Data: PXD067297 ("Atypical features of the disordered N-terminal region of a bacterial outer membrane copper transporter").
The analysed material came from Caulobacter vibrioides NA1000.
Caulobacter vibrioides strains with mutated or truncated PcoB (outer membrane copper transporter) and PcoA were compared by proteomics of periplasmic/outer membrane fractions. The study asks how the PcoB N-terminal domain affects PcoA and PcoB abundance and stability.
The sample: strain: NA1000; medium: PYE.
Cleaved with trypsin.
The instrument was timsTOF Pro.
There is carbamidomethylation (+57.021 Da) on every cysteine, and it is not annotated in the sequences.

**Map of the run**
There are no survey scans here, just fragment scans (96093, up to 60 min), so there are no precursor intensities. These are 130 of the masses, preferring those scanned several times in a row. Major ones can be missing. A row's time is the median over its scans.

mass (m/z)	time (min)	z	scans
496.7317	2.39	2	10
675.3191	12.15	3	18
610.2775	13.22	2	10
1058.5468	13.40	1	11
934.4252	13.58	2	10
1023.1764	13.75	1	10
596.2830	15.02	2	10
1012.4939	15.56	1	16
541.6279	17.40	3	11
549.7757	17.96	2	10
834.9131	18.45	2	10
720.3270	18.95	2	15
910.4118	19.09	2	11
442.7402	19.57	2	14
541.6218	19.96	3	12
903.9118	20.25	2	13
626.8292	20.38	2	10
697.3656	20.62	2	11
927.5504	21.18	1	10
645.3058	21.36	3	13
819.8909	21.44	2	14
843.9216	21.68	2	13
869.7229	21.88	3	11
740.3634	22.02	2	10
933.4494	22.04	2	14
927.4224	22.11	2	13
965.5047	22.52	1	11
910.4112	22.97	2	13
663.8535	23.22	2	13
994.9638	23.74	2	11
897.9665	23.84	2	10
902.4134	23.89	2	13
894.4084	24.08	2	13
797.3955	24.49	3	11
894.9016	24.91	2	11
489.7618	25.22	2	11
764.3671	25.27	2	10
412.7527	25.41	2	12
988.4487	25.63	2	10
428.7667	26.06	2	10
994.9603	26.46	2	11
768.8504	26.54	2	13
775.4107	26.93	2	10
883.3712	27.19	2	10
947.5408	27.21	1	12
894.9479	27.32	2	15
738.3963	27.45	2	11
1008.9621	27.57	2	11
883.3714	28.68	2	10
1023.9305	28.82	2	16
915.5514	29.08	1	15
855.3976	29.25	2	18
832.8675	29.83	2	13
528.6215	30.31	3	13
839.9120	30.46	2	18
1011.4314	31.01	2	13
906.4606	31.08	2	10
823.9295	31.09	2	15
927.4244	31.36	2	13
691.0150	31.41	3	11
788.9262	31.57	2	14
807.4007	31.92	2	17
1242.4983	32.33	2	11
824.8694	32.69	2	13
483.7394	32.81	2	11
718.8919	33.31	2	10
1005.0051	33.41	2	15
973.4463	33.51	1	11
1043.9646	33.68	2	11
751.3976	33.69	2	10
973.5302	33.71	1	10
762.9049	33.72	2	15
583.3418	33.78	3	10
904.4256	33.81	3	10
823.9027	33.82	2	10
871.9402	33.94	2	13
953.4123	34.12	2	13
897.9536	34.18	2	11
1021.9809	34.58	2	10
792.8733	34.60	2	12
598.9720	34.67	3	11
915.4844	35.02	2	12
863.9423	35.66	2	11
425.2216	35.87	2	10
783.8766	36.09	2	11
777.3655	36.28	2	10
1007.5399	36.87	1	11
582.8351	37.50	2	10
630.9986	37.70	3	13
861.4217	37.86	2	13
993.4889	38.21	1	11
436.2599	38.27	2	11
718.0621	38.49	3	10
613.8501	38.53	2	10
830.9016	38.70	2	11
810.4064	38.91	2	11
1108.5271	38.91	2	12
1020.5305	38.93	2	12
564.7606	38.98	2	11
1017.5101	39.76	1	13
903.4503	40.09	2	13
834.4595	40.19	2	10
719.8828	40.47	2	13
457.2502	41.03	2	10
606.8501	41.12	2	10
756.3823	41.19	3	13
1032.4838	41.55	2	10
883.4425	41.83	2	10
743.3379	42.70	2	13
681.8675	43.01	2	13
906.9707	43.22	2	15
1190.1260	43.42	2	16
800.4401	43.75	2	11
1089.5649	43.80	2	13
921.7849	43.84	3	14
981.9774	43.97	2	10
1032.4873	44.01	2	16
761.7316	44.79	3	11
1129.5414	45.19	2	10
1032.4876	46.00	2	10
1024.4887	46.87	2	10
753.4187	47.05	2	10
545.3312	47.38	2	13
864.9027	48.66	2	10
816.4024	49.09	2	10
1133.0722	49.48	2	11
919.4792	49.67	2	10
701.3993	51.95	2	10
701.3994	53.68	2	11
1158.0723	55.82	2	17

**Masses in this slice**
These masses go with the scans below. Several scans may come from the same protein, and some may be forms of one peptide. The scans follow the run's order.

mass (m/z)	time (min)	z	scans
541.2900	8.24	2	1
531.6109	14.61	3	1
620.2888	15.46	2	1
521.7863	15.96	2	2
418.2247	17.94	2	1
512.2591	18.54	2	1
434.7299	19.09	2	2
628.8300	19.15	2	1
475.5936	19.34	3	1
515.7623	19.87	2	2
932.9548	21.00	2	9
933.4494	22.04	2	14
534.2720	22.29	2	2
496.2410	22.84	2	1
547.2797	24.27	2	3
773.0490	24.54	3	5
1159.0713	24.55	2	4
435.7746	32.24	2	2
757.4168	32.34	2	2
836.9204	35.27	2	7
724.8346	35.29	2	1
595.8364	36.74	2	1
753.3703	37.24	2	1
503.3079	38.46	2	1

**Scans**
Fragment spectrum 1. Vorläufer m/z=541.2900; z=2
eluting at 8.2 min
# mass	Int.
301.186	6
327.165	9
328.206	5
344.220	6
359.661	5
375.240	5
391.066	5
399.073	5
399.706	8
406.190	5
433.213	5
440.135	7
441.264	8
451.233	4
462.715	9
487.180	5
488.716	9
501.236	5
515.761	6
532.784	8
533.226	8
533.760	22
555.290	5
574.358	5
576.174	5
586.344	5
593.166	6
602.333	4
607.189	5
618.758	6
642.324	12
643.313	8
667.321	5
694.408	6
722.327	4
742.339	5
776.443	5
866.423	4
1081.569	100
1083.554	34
Hits:
- KAQQADPAPR (60%)
Source protein: Uncharacterized protein (CCNA_03863, A0A0H3CE94), if the peptide is right
Fragment annotation: y(8)-NH3++ 433.213; precursor-NH3++ 532.784; y(5) 555.290; b(6) 642.324; precursor 1081.569

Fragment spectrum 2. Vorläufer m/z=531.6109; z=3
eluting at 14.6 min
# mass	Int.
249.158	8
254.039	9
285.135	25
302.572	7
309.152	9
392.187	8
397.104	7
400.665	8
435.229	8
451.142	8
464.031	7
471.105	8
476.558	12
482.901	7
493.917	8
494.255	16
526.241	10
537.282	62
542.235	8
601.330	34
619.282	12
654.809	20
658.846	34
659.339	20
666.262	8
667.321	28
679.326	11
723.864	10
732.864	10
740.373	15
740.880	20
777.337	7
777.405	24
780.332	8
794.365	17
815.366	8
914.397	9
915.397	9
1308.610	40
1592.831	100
Hits:
- LYDKPSTDRDAAIK (90%)
Source protein: Deoxyribodipyrimidine photo-lyase (CCNA_01495, A0A0H3C7H5)
Fragment annotation: a(2) 249.158; b(3) 392.187; y(13)+++ 493.917; y(10)++ 537.282; y(11)++ 601.330; y(12)++ 658.846; b(12)++ 667.321; b(13)++ 723.864; y(13)++ 740.373; y(13)++ isotope 740.880; precursor 1592.831

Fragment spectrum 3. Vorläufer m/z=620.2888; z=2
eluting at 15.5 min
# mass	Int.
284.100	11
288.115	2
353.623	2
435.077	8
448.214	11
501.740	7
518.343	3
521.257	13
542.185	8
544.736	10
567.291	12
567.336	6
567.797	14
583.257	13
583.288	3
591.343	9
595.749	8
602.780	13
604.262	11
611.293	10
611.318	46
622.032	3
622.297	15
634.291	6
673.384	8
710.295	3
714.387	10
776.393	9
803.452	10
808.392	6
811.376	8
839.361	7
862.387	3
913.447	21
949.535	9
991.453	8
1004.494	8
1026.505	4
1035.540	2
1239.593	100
Hits:
- YYHGLSADSAR (90%)
Source protein: Peptidoglycan glycosyltransferase MrdB (rodA, A0A0H3C9W3)
Fragment annotation: y(4) 448.214; precursor-H2O++ 611.293; b(5) 634.291; y(8) 776.393; y(9) 913.447

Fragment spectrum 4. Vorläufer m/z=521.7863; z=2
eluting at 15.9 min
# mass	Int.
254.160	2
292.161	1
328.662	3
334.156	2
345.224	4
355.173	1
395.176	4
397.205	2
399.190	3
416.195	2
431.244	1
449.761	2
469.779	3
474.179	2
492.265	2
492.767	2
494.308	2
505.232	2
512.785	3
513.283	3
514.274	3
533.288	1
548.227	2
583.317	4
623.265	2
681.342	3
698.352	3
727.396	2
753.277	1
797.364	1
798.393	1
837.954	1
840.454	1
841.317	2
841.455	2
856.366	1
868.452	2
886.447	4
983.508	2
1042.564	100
Hits:
- RPTIDDVAR (90%)
Source protein: SalR-family ligand-binding transcriptional regulator (CCNA_01829, A0A0H3C973)
Fragment annotation: b(2) 254.160; b(5)++ 292.161; y(3) 345.224; precursor-H2O++ 512.785; precursor-H2O++ isotope 513.283; b(5) 583.317; b(6) 698.352; a(8) 840.454; b(8) 868.452; y(8) 886.447; precursor 1042.564

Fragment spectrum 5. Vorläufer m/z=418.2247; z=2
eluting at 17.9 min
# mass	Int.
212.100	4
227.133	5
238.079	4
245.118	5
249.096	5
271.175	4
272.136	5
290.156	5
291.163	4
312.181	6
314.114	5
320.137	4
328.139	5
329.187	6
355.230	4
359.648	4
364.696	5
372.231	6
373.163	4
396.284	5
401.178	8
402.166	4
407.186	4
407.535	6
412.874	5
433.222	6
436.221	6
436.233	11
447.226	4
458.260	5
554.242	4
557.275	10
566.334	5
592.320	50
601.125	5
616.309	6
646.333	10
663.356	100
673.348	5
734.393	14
Hits:
- TAAGVFNR (99%)
Source protein: Cell division protein FtsL (ftsL, A0A0H3CB25)
Fragment annotation: y(2)-NH3 272.136; y(3) 436.233; y(5) 592.320; y(6)-NH3 646.333; y(6) 663.356; y(7) 734.393

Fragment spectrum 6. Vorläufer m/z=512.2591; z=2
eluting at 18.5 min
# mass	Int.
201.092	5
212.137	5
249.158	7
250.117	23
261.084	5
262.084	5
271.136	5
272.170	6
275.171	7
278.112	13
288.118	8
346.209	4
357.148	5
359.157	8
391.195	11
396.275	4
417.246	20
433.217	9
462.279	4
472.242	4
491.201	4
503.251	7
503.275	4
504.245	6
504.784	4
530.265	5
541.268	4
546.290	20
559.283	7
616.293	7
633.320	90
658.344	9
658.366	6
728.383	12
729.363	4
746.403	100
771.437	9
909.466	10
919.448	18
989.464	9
Hits:
- NYLSEAAQK (99%)
Source protein: Two-component response regulator (CCNA_01208, A0A0H3C6S3)
Fragment annotation: a(2) 250.117; b(2)-NH3 261.084; y(2) 275.171; b(2) 278.112; internal SEA 288.118; y(3) 346.209; internal SEAA 359.157; b(3) 391.195; y(4) 417.246; precursor-H2O++ 503.251; y(5) 546.290; y(6)-NH3 616.293; y(6) 633.320; y(7) 746.403; y(8) 909.466

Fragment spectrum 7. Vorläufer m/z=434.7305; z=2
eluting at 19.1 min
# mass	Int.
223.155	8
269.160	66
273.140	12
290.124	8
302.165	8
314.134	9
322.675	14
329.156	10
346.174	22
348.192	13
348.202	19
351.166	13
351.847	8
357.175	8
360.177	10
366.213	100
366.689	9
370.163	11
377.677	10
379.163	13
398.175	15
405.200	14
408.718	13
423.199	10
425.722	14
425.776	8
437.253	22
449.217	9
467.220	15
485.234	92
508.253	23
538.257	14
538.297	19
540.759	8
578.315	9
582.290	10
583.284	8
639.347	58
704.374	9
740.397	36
Hits:
- QTTTAPHL (99%)
Source protein: SalR-family ligand-binding transcriptional regulator (CCNA_01829, A0A0H3C973)
Fragment annotation: y(2) 269.160; b(3)-NH3 314.134; y(3)-H2O 348.202; b(7)-H2O++ 360.177; y(3) 366.213; precursor-H2O++ 425.722; y(4) 437.253; b(5)-H2O 485.234; y(5) 538.297; b(6)-H2O 582.290; y(6) 639.347; y(7) 740.397

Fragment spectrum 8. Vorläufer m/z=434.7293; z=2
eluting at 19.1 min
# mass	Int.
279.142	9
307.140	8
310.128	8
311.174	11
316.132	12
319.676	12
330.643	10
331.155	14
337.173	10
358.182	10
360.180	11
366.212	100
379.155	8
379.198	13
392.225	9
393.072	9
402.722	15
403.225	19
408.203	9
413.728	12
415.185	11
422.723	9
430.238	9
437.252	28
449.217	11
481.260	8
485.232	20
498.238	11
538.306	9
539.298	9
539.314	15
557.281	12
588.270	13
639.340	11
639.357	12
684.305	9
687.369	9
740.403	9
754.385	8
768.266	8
The same precursor as scan 7 and at about the same time. Recurring here: that scan's y(3), y(4), y(5), y(6) and y(7).
Hits:
- QTTTAPHL (99%)
Source protein: SalR-family ligand-binding transcriptional regulator (CCNA_01829, A0A0H3C973)
Fragment annotation: y(6)-H2O++ 311.174; b(3) 331.155; b(7)-H2O++ 360.180; y(3) 366.212; b(4)-NH3 415.185; y(4) 437.252; b(5)-H2O 485.232; y(5) 538.306; y(6) 639.340; y(7) 740.403

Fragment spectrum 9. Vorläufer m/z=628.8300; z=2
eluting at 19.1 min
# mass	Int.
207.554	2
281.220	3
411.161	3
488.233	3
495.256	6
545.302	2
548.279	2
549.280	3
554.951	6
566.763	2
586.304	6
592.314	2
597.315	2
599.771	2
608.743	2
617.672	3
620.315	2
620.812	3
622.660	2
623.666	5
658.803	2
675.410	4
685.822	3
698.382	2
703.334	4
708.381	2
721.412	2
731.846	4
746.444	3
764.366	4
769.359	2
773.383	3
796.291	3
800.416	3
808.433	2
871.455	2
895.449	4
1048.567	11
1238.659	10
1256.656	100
Hits:
- HASSGAASLLSQK (90%)
Source protein: Aspartate carbamoyltransferase catalytic subunit (pyrB, Q9A5K4)
Fragment annotation: precursor-NH3++ 620.315; precursor-NH3++ isotope 620.812; y(6) 675.410; y(7) 746.444; b(9)-H2O 764.366; b(10) 895.449; y(11) 1048.567; precursor 1256.656

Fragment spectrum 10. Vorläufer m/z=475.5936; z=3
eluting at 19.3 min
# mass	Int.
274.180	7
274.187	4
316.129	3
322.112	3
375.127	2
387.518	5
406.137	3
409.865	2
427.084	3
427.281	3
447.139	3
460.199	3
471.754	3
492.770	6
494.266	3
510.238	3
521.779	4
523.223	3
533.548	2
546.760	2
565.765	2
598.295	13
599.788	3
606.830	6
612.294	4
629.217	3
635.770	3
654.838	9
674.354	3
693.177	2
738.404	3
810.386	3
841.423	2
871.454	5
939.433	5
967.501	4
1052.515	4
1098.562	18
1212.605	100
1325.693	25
Hits:
- VLNGGPNVRDEVR (98%)
Source protein: SalR-family ligand-binding transcriptional regulator (CCNA_01829, A0A0H3C973)
Fragment annotation: y(2) 274.187; y(8)++ 492.770; y(11)-NH3++ 598.295; y(12)-NH3++ 654.838; y(5) 674.354; y(8)-NH3 967.501; y(10) 1098.562; y(11) 1212.605; y(12) 1325.693

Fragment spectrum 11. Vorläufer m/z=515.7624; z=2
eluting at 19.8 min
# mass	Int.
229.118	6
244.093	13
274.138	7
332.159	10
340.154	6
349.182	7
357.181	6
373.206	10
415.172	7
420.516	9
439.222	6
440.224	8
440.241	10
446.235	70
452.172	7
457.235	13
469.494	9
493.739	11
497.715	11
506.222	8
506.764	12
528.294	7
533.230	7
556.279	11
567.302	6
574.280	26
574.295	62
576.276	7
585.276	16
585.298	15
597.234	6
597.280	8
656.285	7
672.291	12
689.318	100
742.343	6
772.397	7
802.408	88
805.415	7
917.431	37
Hits:
- LDLDQPSSR (99%)
Source protein: Uncharacterized protein (CCNA_03863, A0A0H3CE94)
Fragment annotation: b(2) 229.118; internal DQ 244.093; y(3)-NH3 332.159; y(3) 349.182; b(4)-H2O 439.222; y(4) 446.235; b(4) 457.235; y(5)-H2O 556.279; y(5) 574.295; y(6)-NH3 672.291; y(6) 689.318; y(7) 802.408; y(8) 917.431

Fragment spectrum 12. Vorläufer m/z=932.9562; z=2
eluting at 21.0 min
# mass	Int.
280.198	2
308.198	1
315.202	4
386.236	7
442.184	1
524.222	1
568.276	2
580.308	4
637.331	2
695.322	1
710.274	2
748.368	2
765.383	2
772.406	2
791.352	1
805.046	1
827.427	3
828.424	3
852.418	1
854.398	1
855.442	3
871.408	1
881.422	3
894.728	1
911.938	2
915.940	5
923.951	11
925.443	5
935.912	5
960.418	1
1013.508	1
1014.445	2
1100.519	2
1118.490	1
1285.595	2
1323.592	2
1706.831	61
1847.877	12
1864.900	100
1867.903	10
Hits:
- GTPPLNGQSADGPTADAPAK (90%)
Source protein: Uncharacterized protein (CCNA_00765, A0A0H3C5I4)
Fragment annotation: internal PPL 308.198; y(3) 315.202; y(4) 386.236; b(6) 580.308; b(7) 637.331; b(8)-NH3 748.368; b(8) 765.383; y(9) 827.427; y(9) isotope 828.424; b(9) 852.418; precursor-H2O++ 923.951; y(10)-NH3 925.443; y(11) 1013.508; y(12) 1100.519; y(14) 1285.595; y(18) 1706.831; precursor 1864.900

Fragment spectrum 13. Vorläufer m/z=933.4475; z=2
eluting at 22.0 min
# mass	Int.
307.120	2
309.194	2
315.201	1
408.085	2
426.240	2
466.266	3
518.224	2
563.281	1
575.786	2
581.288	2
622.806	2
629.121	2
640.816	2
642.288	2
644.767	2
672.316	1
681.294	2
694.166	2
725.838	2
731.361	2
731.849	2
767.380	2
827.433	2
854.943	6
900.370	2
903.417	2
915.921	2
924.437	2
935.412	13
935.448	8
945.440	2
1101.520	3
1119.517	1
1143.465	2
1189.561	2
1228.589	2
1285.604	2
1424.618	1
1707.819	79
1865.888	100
Relative to scan 12, this peptide measures about 0.98 Da heavier. Shared peaks include scan 12's y(3), y(9) and y(14). Shifted by that mass: scan 12's b(6) to 581.288, y(18) to 1707.819.
Hits:
- GTPPLN(deam)GQSADGPTADAPAK (85%)
Source protein: Uncharacterized protein (CCNA_00765, A0A0H3C5I4)
Fragment annotation: y(3) 315.201; b(5) 466.266; b(6)-H2O 563.281; b(6) 581.288; y(9) 827.433; b(10) 924.437; y(13) 1228.589; y(14) 1285.604; y(18) 1707.819; precursor 1865.888

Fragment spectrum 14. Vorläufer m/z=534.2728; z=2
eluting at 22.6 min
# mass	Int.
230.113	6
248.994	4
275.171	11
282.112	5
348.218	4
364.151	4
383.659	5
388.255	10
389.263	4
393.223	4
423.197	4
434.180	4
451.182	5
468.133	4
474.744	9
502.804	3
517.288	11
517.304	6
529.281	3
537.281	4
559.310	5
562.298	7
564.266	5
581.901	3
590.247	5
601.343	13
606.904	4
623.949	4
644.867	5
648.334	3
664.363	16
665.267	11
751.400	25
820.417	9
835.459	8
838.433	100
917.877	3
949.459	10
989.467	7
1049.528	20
Hits:
- TQSSFELAGK (99%)
Source protein: Aspartate carbamoyltransferase catalytic subunit (pyrB, Q9A5K4)
Fragment annotation: b(2) 230.113; y(3) 275.171; internal SFE 364.151; y(4) 388.255; internal SSFE 451.182; y(9)-H2O++ 474.744; y(5) 517.304; y(6) 664.363; y(7) 751.400; y(8)-H2O 820.417; y(8) 838.433; y(9)-NH3 949.459

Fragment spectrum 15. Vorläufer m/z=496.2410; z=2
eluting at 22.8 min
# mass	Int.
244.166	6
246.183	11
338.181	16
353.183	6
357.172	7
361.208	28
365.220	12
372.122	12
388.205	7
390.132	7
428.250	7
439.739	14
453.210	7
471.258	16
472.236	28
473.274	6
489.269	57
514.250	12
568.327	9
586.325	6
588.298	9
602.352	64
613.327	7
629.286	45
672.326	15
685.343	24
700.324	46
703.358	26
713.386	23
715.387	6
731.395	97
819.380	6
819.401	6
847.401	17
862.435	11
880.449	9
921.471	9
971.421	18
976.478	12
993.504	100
Hits:
- EMELQDVK (99%)
Source protein: Uncharacterized protein (CCNA_03863, A0A0H3CE94)
Fragment annotation: y(2) 246.183; y(3) 361.208; b(3)-H2O 372.122; b(3) 390.132; y(4)-H2O 471.258; y(4)-NH3 472.236; y(4) 489.269; y(5) 602.352; y(6)-H2O 713.386; y(6) 731.395; y(7) 862.435
Probable co-eluting peptide: TDVHIHVPDGATPK (3+, m/z 496.26): y(2) 244.166; b(4) 453.210; y(5) 473.274; y(6) 588.298; b(6) 703.358

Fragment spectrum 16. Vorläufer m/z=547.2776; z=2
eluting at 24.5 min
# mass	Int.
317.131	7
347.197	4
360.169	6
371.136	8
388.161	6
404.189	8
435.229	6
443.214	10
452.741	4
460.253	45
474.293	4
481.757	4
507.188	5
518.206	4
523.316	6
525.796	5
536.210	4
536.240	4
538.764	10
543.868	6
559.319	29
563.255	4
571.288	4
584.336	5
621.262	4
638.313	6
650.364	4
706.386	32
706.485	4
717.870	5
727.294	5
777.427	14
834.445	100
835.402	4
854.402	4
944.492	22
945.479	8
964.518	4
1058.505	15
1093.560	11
Hits:
- MQGAFVPSTR (99%)
Source protein: Aspartate carbamoyltransferase catalytic subunit (pyrB, Q9A5K4)
Fragment annotation: b(3) 317.131; a(4) 360.169; b(4)-NH3 371.136; b(4) 388.161; y(4) 460.253; y(9)++ 481.757; b(5)-NH3 518.206; precursor-NH3++ 538.764; y(5) 559.319; y(6) 706.386; y(7) 777.427; y(8) 834.445; y(9)-H2O 944.492; y(9)-NH3 945.479

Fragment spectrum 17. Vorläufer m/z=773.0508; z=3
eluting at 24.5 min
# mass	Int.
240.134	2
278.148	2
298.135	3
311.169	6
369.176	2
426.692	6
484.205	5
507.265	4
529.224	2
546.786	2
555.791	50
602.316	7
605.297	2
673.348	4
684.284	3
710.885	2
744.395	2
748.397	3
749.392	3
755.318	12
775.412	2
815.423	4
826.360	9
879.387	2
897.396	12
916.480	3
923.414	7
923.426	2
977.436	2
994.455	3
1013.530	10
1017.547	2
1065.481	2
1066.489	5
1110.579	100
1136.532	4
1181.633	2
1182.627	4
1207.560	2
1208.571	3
Hits:
- AAPAEADEAAPAAAPPTAAAPAASEK (99%)
Source protein: Uncharacterized protein (CCNA_00765, A0A0H3C5I4)
Fragment annotation: b(3) 240.134; b(4) 311.169; internal APAE 369.176; internal PAEAD 484.205; y(11)++ 507.265; y(12)-H2O++ 546.786; y(12)++ 555.791; y(6) 602.316; y(7) 673.348; y(16)++ 710.885; y(8) 744.395; b(8) 755.318; y(9) 815.423; b(9) 826.360; b(10)-H2O 879.387; b(10) 897.396; y(10) 916.480; b(11) 994.455; y(11) 1013.530; b(12) 1065.481; y(12) 1110.579; b(13) 1136.532; y(13) 1181.633; b(14) 1207.560

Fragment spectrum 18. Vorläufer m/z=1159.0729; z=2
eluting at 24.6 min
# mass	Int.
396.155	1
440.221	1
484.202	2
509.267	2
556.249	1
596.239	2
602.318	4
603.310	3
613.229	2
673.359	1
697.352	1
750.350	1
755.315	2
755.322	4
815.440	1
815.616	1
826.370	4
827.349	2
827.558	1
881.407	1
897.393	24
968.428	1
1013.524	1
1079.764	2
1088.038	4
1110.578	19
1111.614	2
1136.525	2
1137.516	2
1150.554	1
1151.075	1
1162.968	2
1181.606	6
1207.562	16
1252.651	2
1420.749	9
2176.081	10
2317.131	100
The same neutral mass as scan 17, in a different charge state and at about the same time. Shared peaks include that scan's b(10), b(13), b(14), y(6), y(7), y(9), y(11) and y(12).
Hits:
- AAPAEADEAAPAAAPPTAAAPAASEK (90%)
Source protein: Uncharacterized protein (CCNA_00765, A0A0H3C5I4)
Fragment annotation: b(5) 440.221; internal PAEAD 484.202; y(6) 602.318; y(7) 673.359; b(8) 755.322; y(9) 815.440; b(9) 826.370; b(10) 897.393; y(11) 1013.524; y(24)++ 1088.038; y(12) 1110.578; b(13) 1136.525; precursor-NH3++ 1150.554; y(13) 1181.606; b(14) 1207.562; y(14) 1252.651; y(16) 1420.749; precursor 2317.131

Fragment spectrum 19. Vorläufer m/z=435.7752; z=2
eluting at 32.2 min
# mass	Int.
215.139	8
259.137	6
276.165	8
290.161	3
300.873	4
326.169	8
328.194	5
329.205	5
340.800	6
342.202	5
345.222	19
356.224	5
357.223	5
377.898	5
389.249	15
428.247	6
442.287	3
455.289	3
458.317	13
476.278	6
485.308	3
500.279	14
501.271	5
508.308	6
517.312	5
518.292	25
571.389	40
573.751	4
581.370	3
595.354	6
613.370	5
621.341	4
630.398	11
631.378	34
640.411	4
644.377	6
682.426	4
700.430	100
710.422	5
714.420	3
Hits:
- AVELLVAR (98%)
Source protein: SalR-family ligand-binding transcriptional regulator (CCNA_01829, A0A0H3C973)
Fragment annotation: y(3)-NH3 328.194; y(6)-NH3++ 342.202; y(3) 345.222; internal VELL 455.289; y(4) 458.317; b(5)-H2O 508.308; y(5) 571.389; y(6)-H2O 682.426; y(6) 700.430

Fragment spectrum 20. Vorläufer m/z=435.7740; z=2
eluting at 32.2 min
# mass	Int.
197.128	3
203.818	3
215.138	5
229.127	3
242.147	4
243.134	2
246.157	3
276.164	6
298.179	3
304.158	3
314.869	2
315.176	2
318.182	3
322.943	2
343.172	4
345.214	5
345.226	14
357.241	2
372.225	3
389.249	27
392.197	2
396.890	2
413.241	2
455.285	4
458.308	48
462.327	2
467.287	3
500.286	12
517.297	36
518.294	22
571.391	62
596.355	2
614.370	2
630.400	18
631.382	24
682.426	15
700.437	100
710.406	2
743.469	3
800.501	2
Same precursor as scan 19 and at about the same time. The peaks in common include that scan's y(3), y(4), y(5) and y(6).
Hits:
- AVELLVAR (99%)
Source protein: SalR-family ligand-binding transcriptional regulator (CCNA_01829, A0A0H3C973)
Fragment annotation: internal EL-CO 215.138; y(2)-NH3 229.127; internal EL 243.134; y(2) 246.157; y(3) 345.226; b(4) 413.241; internal VELL 455.285; y(4) 458.308; y(5) 571.391; y(6)-H2O 682.426; y(6) 700.437

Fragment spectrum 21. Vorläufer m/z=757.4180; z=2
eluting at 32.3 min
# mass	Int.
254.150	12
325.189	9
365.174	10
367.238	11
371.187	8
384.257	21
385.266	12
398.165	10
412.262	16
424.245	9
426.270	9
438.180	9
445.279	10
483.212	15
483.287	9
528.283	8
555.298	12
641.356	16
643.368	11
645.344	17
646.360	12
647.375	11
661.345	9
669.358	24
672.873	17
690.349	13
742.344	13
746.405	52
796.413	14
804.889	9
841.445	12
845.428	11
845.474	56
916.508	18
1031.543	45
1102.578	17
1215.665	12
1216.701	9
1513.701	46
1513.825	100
Hits:
- IGGALADAVTSNPTVK (90%)
Source protein: ABC transporter, HlyB/MsbA family (CC_3420, Q9A2Y6)
Fragment annotation: b(5) 412.262; y(4)-H2O 426.270; b(6) 483.287; y(6) 645.344; b(8) 669.358; y(7) 746.405; y(8) 845.474; y(9) 916.508; y(10) 1031.543; y(11) 1102.578; y(12) 1215.665; precursor 1513.825

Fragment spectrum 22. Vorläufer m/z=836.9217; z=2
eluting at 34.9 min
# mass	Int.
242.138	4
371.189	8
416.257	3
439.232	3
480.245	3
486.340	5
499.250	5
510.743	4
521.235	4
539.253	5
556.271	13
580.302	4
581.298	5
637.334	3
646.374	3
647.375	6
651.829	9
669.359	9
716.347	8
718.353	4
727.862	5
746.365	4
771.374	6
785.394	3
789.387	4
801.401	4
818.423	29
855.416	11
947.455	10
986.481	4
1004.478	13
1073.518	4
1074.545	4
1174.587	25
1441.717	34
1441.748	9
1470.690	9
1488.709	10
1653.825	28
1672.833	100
Hits:
- ALGEQGLGEGDCVVLR (99%)
Source protein: SalR-family ligand-binding transcriptional regulator (CCNA_01829, A0A0H3C973)
Fragment annotation: b(4) 371.189; y(4) 486.340; b(5) 499.250; b(6)-NH3 539.253; b(6) 556.271; y(5) 646.374; y(12)++ 651.829; b(7) 669.359; y(13)++ 716.347; y(15)++ 801.401; y(7) 818.423; b(9) 855.416; y(8) 947.455; y(9)-H2O 986.481; y(9) 1004.478; y(11) 1174.587; y(14)-H2O 1470.690; y(14) 1488.709; precursor 1672.833

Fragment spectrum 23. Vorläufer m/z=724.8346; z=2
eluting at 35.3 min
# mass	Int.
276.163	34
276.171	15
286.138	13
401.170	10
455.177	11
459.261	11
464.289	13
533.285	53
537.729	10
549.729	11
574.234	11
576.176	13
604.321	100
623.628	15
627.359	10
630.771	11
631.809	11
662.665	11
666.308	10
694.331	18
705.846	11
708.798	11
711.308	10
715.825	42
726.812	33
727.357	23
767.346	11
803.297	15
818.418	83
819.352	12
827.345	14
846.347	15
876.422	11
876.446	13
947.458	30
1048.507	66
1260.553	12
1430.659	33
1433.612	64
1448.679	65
Hits:
- GLDDTEDVAAWTR (99%)
Source protein: ABC transporter, HlyB/MsbA family (CC_3420, Q9A2Y6)
Fragment annotation: y(2) 276.163; b(3) 286.138; b(4) 401.170; y(4) 533.285; y(5) 604.321; y(11)-H2O++ 630.771; precursor-H2O++ 715.825; y(7) 818.418; b(8)-H2O 827.345; y(8) 947.458; y(9) 1048.507; y(11)-H2O 1260.553

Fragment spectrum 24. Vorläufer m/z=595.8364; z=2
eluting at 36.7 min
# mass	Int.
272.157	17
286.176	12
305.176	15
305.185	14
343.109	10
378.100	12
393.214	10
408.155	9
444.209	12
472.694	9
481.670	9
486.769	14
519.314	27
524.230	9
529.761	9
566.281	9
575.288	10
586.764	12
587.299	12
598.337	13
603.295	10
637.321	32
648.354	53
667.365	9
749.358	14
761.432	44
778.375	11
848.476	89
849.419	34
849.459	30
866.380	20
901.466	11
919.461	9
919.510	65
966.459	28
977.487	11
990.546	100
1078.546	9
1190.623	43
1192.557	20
Hits:
- SLAASLETLGTK (99%)
Source protein: Deoxyribodipyrimidine photo-lyase (CCNA_01495, A0A0H3C7H5)
Fragment annotation: b(3) 272.157; y(3) 305.185; y(10)-H2O++ 486.769; y(5) 519.314; y(6) 648.354; y(7) 761.432; y(8) 848.476; y(9) 919.510; y(10) 990.546

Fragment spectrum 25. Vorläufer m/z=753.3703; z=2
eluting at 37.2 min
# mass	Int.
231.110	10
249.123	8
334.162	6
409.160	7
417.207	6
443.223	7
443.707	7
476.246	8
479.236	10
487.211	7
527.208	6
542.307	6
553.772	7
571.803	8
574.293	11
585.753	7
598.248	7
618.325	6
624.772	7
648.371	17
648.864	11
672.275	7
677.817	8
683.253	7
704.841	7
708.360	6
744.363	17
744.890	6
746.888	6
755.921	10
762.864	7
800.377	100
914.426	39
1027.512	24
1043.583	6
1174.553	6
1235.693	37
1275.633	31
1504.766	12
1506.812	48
Hits:
- VMTFLNPEADPSGK (90%)
Source protein: Peptidoglycan glycosyltransferase MrdB (rodA, A0A0H3C9W3)
Fragment annotation: internal TF 249.123; b(4) 479.236; y(6) 574.293; precursor-H2O++ 744.363; y(8) 800.377; y(9) 914.426; y(10) 1027.512; y(12) 1275.633

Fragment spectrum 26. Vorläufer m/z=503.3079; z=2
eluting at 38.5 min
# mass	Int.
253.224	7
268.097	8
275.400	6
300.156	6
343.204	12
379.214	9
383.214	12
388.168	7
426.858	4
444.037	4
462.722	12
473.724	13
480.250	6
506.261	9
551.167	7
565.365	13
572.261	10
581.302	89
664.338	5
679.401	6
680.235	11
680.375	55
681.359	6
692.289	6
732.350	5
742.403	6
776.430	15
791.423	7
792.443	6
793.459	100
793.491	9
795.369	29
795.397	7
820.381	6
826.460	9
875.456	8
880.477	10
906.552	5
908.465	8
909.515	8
Hits:
- VLIVTTFGR (99%)
Source protein: Two-component response regulator (CCNA_01208, A0A0H3C6S3)
Fragment annotation: y(3) 379.214; y(4) 480.250; y(5) 581.302; y(6) 680.375; y(7)-NH3 776.430; y(7) 793.459; y(8) 906.552

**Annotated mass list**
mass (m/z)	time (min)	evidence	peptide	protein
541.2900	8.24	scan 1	KAQQADPAPR (uncertain)	Uncharacterized protein (A0A0H3CE94), if the peptide is right
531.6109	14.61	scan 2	LYDKPSTDRDAAIK	Deoxyribodipyrimidine photo-lyase (A0A0H3C7H5)
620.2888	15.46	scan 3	YYHGLSADSAR	rodA
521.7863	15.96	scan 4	RPTIDDVAR	SalR-family ligand-binding transcriptional regulator (A0A0H3C973)
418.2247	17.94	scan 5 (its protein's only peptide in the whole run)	TAAGVFNR	ftsL (rests on one peptide)
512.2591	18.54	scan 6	NYLSEAAQK	Two-component response regulator (A0A0H3C6S3)
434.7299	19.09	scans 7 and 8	QTTTAPHL	SalR-family ligand-binding transcriptional regulator (A0A0H3C973)
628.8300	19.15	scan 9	HASSGAASLLSQK	pyrB
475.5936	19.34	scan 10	VLNGGPNVRDEVR	SalR-family ligand-binding transcriptional regulator (A0A0H3C973)
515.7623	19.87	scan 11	LDLDQPSSR	Uncharacterized protein (A0A0H3CE94)
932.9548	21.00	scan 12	GTPPLNGQSADGPTADAPAK	Uncharacterized protein (A0A0H3C5I4)
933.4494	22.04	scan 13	GTPPLN(deam)GQSADGPTADAPAK	Uncharacterized protein (A0A0H3C5I4)
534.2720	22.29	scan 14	TQSSFELAGK	pyrB
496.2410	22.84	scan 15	EMELQDVK	Uncharacterized protein (A0A0H3CE94)
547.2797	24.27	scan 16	MQGAFVPSTR	pyrB
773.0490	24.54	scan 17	AAPAEADEAAPAAAPPTAAAPAASEK	Uncharacterized protein (A0A0H3C5I4)
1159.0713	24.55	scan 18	AAPAEADEAAPAAAPPTAAAPAASEK	Uncharacterized protein (A0A0H3C5I4)
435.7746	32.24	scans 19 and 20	AVELLVAR	SalR-family ligand-binding transcriptional regulator (A0A0H3C973)
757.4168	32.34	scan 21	IGGALADAVTSNPTVK	ABC transporter, HlyB/MsbA family (Q9A2Y6)
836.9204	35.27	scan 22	ALGEQGLGEGDCVVLR	SalR-family ligand-binding transcriptional regulator (A0A0H3C973)
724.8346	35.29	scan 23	GLDDTEDVAAWTR	ABC transporter, HlyB/MsbA family (Q9A2Y6)
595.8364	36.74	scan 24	SLAASLETLGTK	Deoxyribodipyrimidine photo-lyase (A0A0H3C7H5)
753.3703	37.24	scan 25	VMTFLNPEADPSGK	rodA
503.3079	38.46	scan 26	VLIVTTFGR	Two-component response regulator (A0A0H3C6S3)

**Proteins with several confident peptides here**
- Scans 2 and 24: 2 peptides of Deoxyribodipyrimidine photo-lyase (CCNA_01495, A0A0H3C7H5). These scans cover residues 72-83 and 112-125 of its 483 residues.
- Scans 3 and 25: 2 peptides of Peptidoglycan glycosyltransferase MrdB (rodA, A0A0H3C9W3). These scans cover residues 135-145 and 221-234 of its 385 residues.
- Scans 4, 7, 8, 10, 19, 20 and 22: 5 peptides of SalR-family ligand-binding transcriptional regulator (CCNA_01829, A0A0H3C973). These scans cover residues 5-13, 25-37, 213-228, 311-318 and 341-348 of its 348 residues.
- Scans 6 and 26: 2 peptides of Two-component response regulator (CCNA_01208, A0A0H3C6S3). These scans cover residues 78-86 and 174-182 of its 201 residues.
- Scans 9, 14 and 16: 3 peptides of Aspartate carbamoyltransferase catalytic subunit (pyrB, Q9A5K4). These scans cover residues 79-88, 129-141 and 249-258 of its 332 residues.
- Scans 11 and 15: 2 peptides of Uncharacterized protein (CCNA_03863, A0A0H3CE94). These scans cover residues 72-88 of its 136 residues. Scan 1 may belong here too.
- Scans 12, 13, 17 and 18: 2 peptides of Uncharacterized protein (CCNA_00765, A0A0H3C5I4). These scans cover residues 50-95 of its 96 residues.
- Scans 21 and 23: 2 peptides of ABC transporter, HlyB/MsbA family (CC_3420, Q9A2Y6). These scans cover residues 451-466 and 559-571 of its 832 residues.